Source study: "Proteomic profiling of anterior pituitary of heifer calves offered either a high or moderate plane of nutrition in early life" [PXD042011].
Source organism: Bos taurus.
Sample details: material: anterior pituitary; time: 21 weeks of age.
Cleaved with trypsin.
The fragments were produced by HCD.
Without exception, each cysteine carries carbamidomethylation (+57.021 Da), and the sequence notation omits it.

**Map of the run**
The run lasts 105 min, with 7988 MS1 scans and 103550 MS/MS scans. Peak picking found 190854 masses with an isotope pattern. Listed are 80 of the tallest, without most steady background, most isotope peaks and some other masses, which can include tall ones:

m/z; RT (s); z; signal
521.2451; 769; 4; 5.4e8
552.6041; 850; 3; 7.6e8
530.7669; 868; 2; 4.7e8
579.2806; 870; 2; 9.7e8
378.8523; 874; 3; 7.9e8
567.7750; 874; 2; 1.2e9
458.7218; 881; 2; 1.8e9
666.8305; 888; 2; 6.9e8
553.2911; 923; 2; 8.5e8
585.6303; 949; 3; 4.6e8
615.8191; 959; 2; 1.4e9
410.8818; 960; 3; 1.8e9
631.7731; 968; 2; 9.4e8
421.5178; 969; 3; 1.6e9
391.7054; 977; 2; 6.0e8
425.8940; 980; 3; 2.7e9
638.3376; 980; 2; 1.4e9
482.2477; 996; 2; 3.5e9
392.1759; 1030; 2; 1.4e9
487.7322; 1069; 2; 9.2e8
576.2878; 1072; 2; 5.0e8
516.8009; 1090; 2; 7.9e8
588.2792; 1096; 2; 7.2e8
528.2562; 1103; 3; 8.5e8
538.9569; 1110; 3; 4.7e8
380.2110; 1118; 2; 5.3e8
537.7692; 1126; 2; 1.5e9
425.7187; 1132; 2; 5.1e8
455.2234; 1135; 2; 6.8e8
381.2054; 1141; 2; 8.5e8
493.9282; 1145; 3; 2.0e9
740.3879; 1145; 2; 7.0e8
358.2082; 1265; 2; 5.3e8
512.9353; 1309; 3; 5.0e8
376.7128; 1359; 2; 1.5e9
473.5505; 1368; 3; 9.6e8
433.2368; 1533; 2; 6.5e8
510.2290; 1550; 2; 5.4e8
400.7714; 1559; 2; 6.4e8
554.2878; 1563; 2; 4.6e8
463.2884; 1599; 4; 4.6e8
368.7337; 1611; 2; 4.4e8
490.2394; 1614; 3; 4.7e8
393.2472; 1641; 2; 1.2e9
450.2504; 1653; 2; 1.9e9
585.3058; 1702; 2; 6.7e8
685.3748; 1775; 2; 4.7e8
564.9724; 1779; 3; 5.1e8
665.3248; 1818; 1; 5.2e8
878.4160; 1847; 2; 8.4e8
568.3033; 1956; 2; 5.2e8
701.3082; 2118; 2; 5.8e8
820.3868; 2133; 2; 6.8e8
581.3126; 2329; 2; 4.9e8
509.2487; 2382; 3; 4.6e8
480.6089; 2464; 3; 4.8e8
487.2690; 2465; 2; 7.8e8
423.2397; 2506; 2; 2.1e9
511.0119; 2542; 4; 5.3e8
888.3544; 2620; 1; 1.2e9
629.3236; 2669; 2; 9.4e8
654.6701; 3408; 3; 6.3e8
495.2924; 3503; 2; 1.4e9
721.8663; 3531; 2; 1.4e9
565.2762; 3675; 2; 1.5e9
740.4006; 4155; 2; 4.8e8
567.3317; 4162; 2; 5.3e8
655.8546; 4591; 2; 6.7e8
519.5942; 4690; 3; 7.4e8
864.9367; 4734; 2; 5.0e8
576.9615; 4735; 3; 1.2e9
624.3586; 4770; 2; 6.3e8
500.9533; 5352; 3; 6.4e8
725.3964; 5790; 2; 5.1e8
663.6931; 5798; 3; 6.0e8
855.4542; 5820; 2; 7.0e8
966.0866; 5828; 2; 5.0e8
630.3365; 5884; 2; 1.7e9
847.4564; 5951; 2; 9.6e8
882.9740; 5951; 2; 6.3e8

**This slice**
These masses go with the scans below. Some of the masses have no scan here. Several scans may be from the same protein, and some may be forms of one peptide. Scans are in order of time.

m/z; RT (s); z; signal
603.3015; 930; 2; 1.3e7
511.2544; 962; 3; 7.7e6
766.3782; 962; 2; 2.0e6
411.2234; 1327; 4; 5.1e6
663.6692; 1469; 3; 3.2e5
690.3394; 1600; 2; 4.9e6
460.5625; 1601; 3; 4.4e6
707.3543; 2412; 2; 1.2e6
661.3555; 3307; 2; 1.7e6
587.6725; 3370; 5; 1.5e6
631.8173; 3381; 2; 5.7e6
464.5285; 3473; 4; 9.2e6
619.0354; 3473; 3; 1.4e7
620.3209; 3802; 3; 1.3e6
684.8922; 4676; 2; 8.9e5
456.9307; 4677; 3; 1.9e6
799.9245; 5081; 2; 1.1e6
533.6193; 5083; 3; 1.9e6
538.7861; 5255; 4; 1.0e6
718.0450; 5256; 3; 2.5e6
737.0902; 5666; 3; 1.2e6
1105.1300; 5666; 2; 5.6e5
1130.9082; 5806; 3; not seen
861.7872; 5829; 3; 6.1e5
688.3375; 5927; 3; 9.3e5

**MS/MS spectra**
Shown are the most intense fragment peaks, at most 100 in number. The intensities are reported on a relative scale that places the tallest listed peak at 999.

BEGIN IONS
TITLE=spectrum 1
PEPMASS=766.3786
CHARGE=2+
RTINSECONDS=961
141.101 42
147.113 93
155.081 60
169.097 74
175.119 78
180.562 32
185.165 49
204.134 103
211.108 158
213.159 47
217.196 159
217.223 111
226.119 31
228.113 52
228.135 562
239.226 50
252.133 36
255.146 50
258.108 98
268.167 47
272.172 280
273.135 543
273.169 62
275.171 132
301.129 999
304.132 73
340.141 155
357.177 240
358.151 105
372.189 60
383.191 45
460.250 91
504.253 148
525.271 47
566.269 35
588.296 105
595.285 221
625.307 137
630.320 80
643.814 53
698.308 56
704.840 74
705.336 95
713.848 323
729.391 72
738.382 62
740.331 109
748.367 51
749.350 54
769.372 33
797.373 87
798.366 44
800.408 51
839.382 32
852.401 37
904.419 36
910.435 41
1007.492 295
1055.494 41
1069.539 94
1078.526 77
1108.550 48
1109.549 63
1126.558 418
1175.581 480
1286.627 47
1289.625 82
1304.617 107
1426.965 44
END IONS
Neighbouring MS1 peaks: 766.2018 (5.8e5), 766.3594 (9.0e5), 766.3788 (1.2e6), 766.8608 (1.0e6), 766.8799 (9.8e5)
Labelled peaks: 175.119 y1; 211.108 b2-17; 228.135 b2; 255.146 y2-17; 268.167 internal PAV; 272.172 y2; 357.177 b3; 383.191 internal PAVD; 504.253 y9^2+; 525.271 b5; 566.269 b11^2+; 588.296 y11^2+; 625.307 y5; 643.814 y12-18^2+; 740.331 y6; 910.435 y8; 1007.492 y9; 1078.526 y10; 1175.581 y11; 1286.627 y12-18; 1304.617 y12
Hits:
#1 VQEPAPAVDSHEPR (prob. 0.99)

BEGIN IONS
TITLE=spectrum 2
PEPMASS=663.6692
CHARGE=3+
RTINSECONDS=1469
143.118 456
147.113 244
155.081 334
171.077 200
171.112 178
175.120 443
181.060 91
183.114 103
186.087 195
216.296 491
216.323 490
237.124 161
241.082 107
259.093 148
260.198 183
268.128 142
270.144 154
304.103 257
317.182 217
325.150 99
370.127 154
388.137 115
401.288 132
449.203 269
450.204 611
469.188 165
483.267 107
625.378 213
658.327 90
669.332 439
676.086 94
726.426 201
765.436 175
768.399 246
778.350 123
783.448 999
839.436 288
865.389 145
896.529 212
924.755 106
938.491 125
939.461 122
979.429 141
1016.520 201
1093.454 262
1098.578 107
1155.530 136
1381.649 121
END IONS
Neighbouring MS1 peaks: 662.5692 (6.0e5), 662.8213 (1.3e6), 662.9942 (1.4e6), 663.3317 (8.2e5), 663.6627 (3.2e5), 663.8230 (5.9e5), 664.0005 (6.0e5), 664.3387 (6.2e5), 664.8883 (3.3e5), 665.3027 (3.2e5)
Labelled peaks: 175.120 y1; 401.288 y3; 625.378 y5; 726.426 y6; 765.436 y7-18; 778.350 b7; 783.448 y7; 865.389 b8; 896.529 y8; 979.429 b9; 1093.454 b10
Hits:
#1 AGSRYENSNNLGTSHLLR (prob. 0.99)

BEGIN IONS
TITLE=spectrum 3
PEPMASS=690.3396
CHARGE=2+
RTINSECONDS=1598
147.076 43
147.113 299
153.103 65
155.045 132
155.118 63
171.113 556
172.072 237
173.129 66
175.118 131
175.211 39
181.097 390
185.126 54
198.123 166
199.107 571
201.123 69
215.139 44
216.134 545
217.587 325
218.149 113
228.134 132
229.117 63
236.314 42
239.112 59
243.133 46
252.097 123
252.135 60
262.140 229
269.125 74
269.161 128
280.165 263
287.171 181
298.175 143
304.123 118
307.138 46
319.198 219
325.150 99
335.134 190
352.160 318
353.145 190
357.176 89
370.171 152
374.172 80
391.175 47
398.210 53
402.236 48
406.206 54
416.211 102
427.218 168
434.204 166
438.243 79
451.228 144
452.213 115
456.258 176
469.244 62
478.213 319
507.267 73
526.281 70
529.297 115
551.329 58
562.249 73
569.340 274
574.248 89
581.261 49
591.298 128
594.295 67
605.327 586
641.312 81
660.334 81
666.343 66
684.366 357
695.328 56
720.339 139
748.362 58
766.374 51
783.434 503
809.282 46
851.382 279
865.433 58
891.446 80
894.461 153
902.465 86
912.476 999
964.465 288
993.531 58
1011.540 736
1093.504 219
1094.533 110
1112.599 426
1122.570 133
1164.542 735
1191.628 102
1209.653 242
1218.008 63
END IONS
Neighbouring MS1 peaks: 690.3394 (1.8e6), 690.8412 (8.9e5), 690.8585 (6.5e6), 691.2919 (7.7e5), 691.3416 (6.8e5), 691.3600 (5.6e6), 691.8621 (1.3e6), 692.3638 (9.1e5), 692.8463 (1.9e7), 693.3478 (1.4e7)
Labelled peaks: 147.113 y1; 198.123 b2-18; 199.107 b2-17; 216.134 b2; 262.140 y2; 269.161 b3-18; 287.171 b3; 352.160 y6-17^2+; 374.172 internal ELM; 416.211 b4; 478.213 y4; 529.297 b5; 591.298 y5; 660.334 b6; 720.339 y6; 851.382 y7; 902.465 b8; 964.465 y8; 1093.504 y9; 1164.542 y10
Hits:
#1 SKAELMEISEDK (prob. 0.99)
Likely also present: GNPTVEVDLHTAK (2+), giving 172.072 b2; 218.149 y2; 269.125 b3; 319.198 y3; 370.171 b4; 456.258 y4; 569.340 y5; 684.366 y6; 783.434 y7; 912.476 y8; 1011.540 y9; 1112.599 y10; 1209.653 y11

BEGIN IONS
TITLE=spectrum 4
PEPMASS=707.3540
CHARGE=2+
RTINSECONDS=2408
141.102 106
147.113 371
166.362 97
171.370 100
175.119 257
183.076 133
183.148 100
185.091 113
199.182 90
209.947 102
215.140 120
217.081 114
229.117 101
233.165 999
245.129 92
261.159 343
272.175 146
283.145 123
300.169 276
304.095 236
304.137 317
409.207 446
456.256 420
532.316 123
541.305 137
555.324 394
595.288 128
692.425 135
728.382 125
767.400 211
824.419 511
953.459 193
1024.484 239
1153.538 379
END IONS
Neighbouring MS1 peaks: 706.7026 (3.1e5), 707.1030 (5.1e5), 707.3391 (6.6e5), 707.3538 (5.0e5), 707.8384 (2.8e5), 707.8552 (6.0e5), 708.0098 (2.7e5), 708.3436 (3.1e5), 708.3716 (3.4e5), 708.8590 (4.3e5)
Labelled peaks: 175.119 y1; 185.091 internal PS; 233.165 a2; 261.159 b2; 272.175 y2; 409.207 internal PDVP; 456.256 y4; 555.324 y5; 767.400 y7; 824.419 y8; 953.459 y9; 1153.538 y11
Hits:
#1 FIEAEGPDVPSPR (prob. 0.99)

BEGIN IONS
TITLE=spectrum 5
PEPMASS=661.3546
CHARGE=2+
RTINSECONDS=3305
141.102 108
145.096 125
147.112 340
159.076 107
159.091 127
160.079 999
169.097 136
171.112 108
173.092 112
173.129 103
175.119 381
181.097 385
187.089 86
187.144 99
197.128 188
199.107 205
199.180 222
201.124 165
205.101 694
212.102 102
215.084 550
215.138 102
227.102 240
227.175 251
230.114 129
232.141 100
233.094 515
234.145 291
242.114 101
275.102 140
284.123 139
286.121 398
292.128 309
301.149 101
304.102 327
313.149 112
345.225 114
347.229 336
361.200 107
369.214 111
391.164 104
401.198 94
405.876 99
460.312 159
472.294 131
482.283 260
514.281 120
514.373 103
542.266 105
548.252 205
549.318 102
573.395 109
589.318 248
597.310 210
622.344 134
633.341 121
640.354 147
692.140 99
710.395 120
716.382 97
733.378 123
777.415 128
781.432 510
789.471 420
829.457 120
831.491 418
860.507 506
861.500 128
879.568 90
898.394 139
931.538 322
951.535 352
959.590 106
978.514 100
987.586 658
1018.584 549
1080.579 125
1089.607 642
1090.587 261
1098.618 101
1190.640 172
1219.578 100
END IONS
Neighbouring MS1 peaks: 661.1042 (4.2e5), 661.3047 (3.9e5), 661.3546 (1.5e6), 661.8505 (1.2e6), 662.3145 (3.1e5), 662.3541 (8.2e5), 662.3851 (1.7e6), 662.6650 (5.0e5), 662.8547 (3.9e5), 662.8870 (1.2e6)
Labelled peaks: 147.112 y1; 205.101 a2; 212.102 internal ASA-18; 215.084 b2-18; 230.114 internal ASA; 233.094 b2; 234.145 y2; 286.121 b3-18; 301.149 internal ASAA; 347.229 y3; 391.164 b4; 460.312 y4; 573.395 y5; 789.471 y7; 860.507 y8; 931.538 y9; 1018.584 y10; 1089.607 y11
Hits:
#1 MTASAASELILSK (prob. 0.99)

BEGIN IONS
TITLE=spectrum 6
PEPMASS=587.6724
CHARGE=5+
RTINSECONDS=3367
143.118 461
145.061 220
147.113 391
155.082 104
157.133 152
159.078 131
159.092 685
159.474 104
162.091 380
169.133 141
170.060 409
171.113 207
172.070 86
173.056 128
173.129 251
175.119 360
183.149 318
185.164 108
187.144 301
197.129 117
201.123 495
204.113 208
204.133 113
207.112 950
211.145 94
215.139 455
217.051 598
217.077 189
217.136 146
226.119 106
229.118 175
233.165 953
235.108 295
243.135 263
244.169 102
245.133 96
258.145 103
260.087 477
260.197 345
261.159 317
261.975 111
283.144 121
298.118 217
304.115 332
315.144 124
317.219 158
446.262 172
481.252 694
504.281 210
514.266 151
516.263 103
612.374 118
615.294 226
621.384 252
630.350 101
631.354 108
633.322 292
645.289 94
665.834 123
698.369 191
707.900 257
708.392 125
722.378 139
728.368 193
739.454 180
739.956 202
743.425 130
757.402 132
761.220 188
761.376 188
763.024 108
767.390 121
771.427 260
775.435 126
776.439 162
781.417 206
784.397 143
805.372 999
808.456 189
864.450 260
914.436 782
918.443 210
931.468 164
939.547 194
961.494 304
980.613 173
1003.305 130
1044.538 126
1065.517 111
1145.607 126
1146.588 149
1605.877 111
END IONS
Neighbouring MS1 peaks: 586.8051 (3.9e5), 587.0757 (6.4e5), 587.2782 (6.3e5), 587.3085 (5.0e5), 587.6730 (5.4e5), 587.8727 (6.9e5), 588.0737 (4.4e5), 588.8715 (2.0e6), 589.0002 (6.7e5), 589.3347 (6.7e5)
Labelled peaks: 147.113 y1; 207.112 a2; 235.108 b2; 260.197 y2; 446.262 y4; 514.266 y9-17^2+; 633.322 y11-17^2+; 698.369 y12^2+; 784.397 y7; 914.436 y8-17; 931.468 y8; 1044.538 y9; 1145.607 y10
Hits:
#1 FSGDLDDQTCREDLHTLFSNHGEIK (prob. 0.90)

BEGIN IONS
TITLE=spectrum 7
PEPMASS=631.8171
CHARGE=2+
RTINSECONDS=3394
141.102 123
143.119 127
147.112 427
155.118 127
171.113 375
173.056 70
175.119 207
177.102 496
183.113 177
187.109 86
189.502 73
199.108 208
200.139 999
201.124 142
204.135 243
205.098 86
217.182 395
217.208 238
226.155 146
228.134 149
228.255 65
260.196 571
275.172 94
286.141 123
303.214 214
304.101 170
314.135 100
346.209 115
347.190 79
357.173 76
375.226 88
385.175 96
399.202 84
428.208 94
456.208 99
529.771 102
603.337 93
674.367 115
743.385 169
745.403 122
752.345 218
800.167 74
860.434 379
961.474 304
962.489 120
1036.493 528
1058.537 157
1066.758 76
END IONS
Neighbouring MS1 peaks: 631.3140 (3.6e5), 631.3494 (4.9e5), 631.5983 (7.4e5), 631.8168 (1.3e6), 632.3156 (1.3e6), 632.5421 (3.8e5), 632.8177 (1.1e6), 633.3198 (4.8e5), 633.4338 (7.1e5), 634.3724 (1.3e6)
Labelled peaks: 147.112 y1; 177.102 a2; 205.098 b2; 260.196 y2; 314.135 internal PTD; 375.226 y3; 456.208 internal PTDAA; 529.771 y10^2+; 603.337 y5; 674.367 y6; 745.403 y7; 860.434 y8; 961.474 y9; 1058.537 y10
Hits:
#1 GFPTDAALDDIK (prob. 0.99)

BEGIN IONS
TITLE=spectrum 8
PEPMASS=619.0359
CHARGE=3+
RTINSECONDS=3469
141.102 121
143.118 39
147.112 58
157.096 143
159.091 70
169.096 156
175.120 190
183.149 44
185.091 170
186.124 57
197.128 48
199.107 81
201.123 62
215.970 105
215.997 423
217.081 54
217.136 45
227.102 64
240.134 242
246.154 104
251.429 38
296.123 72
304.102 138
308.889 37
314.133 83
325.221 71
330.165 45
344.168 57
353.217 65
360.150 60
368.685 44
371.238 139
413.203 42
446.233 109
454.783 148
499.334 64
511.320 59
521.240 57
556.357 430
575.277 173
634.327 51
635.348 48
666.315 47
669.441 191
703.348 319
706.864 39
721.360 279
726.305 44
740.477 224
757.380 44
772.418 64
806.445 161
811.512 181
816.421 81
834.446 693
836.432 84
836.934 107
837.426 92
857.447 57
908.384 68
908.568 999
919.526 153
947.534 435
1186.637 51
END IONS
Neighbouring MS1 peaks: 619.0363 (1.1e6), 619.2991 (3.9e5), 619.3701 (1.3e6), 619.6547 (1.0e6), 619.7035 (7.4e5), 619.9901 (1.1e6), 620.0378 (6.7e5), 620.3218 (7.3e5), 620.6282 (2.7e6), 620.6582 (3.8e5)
Labelled peaks: 141.102 internal PA-28; 169.096 internal PA; 175.120 y1; 186.124 y3^2+; 197.128 internal PV; 201.123 internal SL; 240.134 internal PAA; 325.221 internal KPV; 353.217 internal LPAA; 371.238 y3; 454.783 y9^2+; 499.334 y4; 511.320 y10^2+; 521.240 b4; 556.357 y5; 634.327 b5; 669.441 y6; 703.348 b6-18; 721.360 b6; 740.477 y7; 811.512 y8; 834.446 b7; 908.568 y9; 947.534 b8; 1186.637 b11
Hits:
#1 RYNSLSILPAALGKPVR (prob. 0.99)
Likely also present: SPEVLRPFDLQEAEAR (3+), giving 185.091 b2; 246.154 y2; 314.133 b3; 413.203 b4; 446.233 y4; 575.277 y5; 816.421 y7

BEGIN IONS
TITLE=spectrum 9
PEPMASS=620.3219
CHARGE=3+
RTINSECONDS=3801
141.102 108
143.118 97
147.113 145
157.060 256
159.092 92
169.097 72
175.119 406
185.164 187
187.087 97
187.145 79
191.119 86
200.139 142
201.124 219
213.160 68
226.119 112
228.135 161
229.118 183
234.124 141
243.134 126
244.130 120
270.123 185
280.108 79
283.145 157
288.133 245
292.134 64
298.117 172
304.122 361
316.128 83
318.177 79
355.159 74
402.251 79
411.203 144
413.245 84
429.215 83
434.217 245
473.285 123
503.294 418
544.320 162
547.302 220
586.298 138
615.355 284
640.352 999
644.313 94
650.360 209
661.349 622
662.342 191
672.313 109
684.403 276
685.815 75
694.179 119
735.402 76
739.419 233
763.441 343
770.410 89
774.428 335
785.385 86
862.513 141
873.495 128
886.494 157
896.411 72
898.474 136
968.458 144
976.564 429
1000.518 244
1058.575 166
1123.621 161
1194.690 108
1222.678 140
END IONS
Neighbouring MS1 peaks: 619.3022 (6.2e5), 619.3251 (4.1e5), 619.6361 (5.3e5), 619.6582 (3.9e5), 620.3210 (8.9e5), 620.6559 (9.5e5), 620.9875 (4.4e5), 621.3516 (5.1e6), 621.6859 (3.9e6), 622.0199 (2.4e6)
Labelled peaks: 159.092 imm. W; 175.119 y1; 288.133 a2; 298.117 b2-18; 316.128 b2; 411.203 b3-18; 429.215 b3; 434.217 y3; 547.302 y4; 644.313 y5-17; 661.349 y5; 774.428 y6; 873.495 y7; 1058.575 y9
Hits:
#1 EWLEDKGQVLNIQMR (prob. 0.99)

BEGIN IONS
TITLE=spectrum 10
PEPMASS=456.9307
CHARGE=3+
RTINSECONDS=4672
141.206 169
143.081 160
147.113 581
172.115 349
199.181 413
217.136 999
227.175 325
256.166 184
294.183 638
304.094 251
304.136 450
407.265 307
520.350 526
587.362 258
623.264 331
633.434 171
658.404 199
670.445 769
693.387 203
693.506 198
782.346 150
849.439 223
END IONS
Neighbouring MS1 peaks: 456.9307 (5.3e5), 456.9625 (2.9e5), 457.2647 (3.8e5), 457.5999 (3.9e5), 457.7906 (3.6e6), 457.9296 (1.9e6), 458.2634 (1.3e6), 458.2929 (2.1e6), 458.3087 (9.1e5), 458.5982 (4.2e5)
Labelled peaks: 147.113 y1; 294.183 y2; 407.265 y3; 520.350 y4; 623.264 b5; 633.434 y5; 849.439 b7
Hits:
#1 YKDTDLLILFK (prob. 0.99)

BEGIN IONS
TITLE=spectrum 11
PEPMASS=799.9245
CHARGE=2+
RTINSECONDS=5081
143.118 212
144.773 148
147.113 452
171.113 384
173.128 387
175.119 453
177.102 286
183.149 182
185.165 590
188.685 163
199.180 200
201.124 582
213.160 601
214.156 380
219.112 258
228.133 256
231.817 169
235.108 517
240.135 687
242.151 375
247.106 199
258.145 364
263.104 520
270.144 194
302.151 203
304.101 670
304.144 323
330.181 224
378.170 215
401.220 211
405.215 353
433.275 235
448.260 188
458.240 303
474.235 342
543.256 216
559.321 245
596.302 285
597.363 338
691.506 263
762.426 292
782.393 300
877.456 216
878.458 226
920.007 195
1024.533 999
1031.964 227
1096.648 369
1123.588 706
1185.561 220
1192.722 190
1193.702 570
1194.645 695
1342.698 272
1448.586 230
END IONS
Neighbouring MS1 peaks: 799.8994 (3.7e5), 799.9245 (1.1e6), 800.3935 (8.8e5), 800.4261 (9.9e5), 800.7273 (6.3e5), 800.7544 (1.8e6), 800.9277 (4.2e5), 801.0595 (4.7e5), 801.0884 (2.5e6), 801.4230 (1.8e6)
Labelled peaks: 147.113 y1; 240.135 b3-18; 258.145 b3; 405.215 b4; 433.275 y4; 458.240 b5-18; 762.426 y7; 877.456 y8; 878.458 y8 iso1; 1024.533 y9; 1123.588 y10; 1194.645 y11
Hits:
#1 GSIFAVFDSIESAKK (prob. 0.99)

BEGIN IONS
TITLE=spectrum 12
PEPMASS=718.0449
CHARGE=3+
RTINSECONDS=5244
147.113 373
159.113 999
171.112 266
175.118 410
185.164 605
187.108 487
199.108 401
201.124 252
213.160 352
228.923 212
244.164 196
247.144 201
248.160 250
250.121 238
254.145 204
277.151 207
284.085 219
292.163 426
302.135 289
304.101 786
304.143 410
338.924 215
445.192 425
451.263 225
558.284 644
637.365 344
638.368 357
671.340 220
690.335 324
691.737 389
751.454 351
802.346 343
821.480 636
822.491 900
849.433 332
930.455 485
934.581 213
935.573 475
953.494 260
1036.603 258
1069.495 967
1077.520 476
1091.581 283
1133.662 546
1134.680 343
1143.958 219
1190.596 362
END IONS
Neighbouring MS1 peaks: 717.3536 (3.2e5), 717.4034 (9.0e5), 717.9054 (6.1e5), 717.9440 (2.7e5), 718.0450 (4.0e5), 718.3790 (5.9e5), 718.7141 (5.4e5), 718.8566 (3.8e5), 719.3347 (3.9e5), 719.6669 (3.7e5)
Relative to scan 10, this peptide measures about 783.34 Da heavier. Shared peaks include that scan's b7 and y1. Moved by the same mass: scan 10's y2 to 1077.520 (y8 here), y3 to 1190.596 (y9 here).
Labelled peaks: 147.113 y1; 248.160 y2; 292.163 b2; 445.192 internal DTDL; 558.284 y4; 802.346 y6; 849.433 b7; 930.455 y7; 1077.520 y8; 1190.596 y9
Hits:
#1 YKDTDLLILFKEDYFTK (prob. 0.99)

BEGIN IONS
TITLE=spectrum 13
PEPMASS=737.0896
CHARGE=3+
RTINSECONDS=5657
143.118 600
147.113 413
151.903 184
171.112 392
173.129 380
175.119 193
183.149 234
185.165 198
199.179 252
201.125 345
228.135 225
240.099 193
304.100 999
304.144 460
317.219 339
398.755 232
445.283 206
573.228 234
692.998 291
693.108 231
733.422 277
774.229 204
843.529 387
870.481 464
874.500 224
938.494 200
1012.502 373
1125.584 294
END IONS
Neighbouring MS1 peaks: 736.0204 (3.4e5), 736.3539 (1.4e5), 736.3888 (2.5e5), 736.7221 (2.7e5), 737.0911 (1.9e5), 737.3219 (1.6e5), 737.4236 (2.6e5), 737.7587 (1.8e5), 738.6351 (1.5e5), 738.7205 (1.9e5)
Labelled peaks: 143.118 a2; 147.113 y1; 171.112 b2; 201.125 y2-17; 228.135 b3; 317.219 y3; 843.529 y9; 1012.502 b11; 1125.584 b12
Hits:
#1 AVGIQGNLSGDLLQSGGLLVVAK (prob. 0.90)

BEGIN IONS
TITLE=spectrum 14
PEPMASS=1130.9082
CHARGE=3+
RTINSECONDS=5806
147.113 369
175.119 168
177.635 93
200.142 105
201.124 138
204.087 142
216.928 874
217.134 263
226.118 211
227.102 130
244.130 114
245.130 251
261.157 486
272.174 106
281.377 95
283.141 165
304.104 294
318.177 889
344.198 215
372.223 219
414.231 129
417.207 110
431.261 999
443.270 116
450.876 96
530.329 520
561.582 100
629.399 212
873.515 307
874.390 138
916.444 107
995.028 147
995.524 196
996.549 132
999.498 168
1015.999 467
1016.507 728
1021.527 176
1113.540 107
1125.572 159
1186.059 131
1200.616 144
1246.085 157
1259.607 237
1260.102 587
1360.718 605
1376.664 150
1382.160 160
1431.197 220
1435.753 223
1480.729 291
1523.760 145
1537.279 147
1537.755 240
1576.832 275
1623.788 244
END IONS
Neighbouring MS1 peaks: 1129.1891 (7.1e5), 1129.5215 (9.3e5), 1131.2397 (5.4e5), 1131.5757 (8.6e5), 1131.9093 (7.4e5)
Labelled peaks: 147.113 y1; 217.134 internal FP-28; 227.102 internal PE; 244.130 y2-17; 245.130 internal FP; 261.157 y2; 318.177 y3; 344.198 internal PFV; 414.231 y4-17; 431.261 y4; 530.329 y5; 629.399 y6; 873.515 y8; 874.390 b7; 999.498 y18-17^2+; 1015.999 b17^2+; 1016.507 b17^2+ iso1; 1186.059 b20^2+; 1259.607 b21^2+; 1260.102 b21^2+ iso1; 1360.718 y12; 1376.664 b11; 1431.197 b24^2+; 1480.729 b25^2+; 1537.279 b26^2+
Hits:
#1 TLDSWRDEFLIQASPRDPENFPFVVLGNK (prob. 0.90)

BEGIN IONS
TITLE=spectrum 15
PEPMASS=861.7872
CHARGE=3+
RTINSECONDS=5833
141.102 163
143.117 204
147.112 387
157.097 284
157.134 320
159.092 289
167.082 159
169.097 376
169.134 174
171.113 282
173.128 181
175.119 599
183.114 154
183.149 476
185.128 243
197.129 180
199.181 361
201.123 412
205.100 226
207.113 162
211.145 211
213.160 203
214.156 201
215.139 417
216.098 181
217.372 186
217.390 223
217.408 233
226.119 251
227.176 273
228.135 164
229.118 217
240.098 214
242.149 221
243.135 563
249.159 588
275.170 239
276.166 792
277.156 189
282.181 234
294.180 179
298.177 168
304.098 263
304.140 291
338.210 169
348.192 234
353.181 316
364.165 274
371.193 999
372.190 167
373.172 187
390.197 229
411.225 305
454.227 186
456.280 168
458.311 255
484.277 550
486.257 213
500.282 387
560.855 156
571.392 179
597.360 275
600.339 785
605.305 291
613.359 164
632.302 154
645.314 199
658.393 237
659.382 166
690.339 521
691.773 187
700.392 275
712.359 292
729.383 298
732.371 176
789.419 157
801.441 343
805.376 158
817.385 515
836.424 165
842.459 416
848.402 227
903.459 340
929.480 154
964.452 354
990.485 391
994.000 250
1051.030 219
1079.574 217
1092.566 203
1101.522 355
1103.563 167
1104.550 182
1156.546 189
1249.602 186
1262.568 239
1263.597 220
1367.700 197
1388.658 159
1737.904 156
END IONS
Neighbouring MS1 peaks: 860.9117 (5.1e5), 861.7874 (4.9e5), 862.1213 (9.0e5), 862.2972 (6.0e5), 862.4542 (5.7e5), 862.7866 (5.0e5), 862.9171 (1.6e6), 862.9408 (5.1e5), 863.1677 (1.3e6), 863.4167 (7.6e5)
Labelled peaks: 147.112 y1; 215.139 a2; 228.135 internal GIG; 242.149 internal AGI; 243.135 b2; 353.181 b3-18; 364.165 y3; 371.193 b3; 373.172 internal SDIG; 454.227 internal PDAGI; 456.280 a4; 484.277 b4; 597.360 b5; 605.305 y6; 801.441 b15-18^2+; 817.385 y8; 836.424 y16^2+; 964.452 y9; 994.000 y19^2+; 1101.522 y10; 1388.658 y13
Hits:
#1 LEQLILSDIGISSIHFPDAGIGCK (prob. 0.99)

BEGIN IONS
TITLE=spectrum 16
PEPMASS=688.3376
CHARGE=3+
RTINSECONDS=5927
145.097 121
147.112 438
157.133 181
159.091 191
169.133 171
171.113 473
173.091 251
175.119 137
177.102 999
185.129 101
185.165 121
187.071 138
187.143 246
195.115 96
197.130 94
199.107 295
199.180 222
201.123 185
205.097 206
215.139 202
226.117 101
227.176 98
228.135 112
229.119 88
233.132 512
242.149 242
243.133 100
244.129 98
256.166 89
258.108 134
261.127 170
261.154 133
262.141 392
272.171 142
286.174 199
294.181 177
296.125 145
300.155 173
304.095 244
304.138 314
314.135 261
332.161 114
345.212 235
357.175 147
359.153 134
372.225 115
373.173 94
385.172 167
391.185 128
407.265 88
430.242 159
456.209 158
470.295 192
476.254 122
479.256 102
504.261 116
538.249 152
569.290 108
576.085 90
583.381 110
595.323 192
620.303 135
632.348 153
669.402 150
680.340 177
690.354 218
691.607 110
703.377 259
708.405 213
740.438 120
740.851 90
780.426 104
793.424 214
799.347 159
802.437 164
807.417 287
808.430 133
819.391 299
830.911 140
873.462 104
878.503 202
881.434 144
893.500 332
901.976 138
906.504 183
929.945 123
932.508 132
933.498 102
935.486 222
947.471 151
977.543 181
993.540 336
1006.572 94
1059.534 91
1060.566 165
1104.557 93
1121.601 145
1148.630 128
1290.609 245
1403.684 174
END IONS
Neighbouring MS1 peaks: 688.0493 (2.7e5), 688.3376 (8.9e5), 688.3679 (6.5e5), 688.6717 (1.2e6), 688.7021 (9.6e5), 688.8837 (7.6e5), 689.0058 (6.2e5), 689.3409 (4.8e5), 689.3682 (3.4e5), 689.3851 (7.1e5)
Compared with scan 7, the neutral mass is about 800.37 Da heavier. Shared peaks include scan 7's b2 and y1. Moved by the same mass, divided by the ion's charge: scan 7's y2 to 1060.566 (y8 here), y5 to 1403.684 (y11 here), y10^2+ to 929.945 (y16^2+ here).
Labelled peaks: 147.112 y1; 159.091 imm. W; 177.102 a2; 205.097 b2; 244.129 y2-18; 258.108 internal DAA; 262.141 y2; 296.125 internal PTD-18; 300.155 internal ALD; 314.135 internal PTD; 359.153 internal TDAA; 373.173 y3-18; 385.172 internal PTDA; 391.185 y3; 456.209 internal PTDAA; 504.261 y4; 569.290 internal PTDAAL; 620.303 y16^3+; 690.354 y5; 819.391 y6; 830.911 y14^2+; 881.434 y15^2+; 929.945 y16^2+; 947.471 y7; 1060.566 y8; 1290.609 y10; 1403.684 y11
Hits:
#1 GFPTDAALDDIKEWLEDK (prob. 0.99)
Likely also present: AAIQDGLLGMFLK (2+), giving 256.166 b3; 407.265 y3; 595.323 y5; 993.540 y9; 1121.601 y10

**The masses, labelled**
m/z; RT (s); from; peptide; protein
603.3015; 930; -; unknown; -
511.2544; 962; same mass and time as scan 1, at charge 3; VQEPAPAVDSHEPR; JPT2
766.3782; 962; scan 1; VQEPAPAVDSHEPR; JPT2
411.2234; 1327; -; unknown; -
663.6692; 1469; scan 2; AGSRYENSNNLGTSHLLR; UQCRC2
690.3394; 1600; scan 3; SKAELMEISEDK; SSB
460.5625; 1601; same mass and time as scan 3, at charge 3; SKAELMEISEDK; SSB
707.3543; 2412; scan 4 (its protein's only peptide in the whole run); FIEAEGPDVPSPR; SYTL1 (rests on one peptide)
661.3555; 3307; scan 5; MTASAASELILSK; CADPS
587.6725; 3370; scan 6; FSGDLDDQTCREDLHTLFSNHGEIK; SSB
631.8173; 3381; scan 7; GFPTDAALDDIK; SSB
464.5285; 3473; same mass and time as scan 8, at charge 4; RYNSLSILPAALGKPVR; PRXL2B
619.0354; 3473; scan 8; RYNSLSILPAALGKPVR; PRXL2B
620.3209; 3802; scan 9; EWLEDKGQVLNIQMR; SSB
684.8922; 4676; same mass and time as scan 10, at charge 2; YKDTDLLILFK; SSB
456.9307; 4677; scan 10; YKDTDLLILFK; SSB
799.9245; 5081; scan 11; GSIFAVFDSIESAKK; SSB
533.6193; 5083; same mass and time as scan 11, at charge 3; GSIFAVFDSIESAKK; SSB
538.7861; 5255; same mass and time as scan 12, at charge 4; YKDTDLLILFKEDYFTK; SSB
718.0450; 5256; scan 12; YKDTDLLILFKEDYFTK; SSB
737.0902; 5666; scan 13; AVGIQGNLSGDLLQSGGLLVVAK; PRXL2B
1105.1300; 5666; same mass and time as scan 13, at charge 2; AVGIQGNLSGDLLQSGGLLVVAK; PRXL2B
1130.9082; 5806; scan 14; TLDSWRDEFLIQASPRDPENFPFVVLGNK; RAB7A
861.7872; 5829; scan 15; LEQLILSDIGISSIHFPDAGIGCK; TBCE
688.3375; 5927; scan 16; GFPTDAALDDIKEWLEDK; SSB

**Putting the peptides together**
- Scans 3, 6, 7, 9, 10, 11, 12 and 16: 8 peptides of Lupus La protein homolog (SSB, P10881). These scans cover residues 75-86, 117-143, 152-166, 175-191 and 236-260 of its 404 residues.
- Scans 8 and 13: 2 peptides of Prostamide/prostaglandin F synthase (PRXL2B, Q58CY6). These scans cover residues 107-123 and 131-153 of its 201 residues.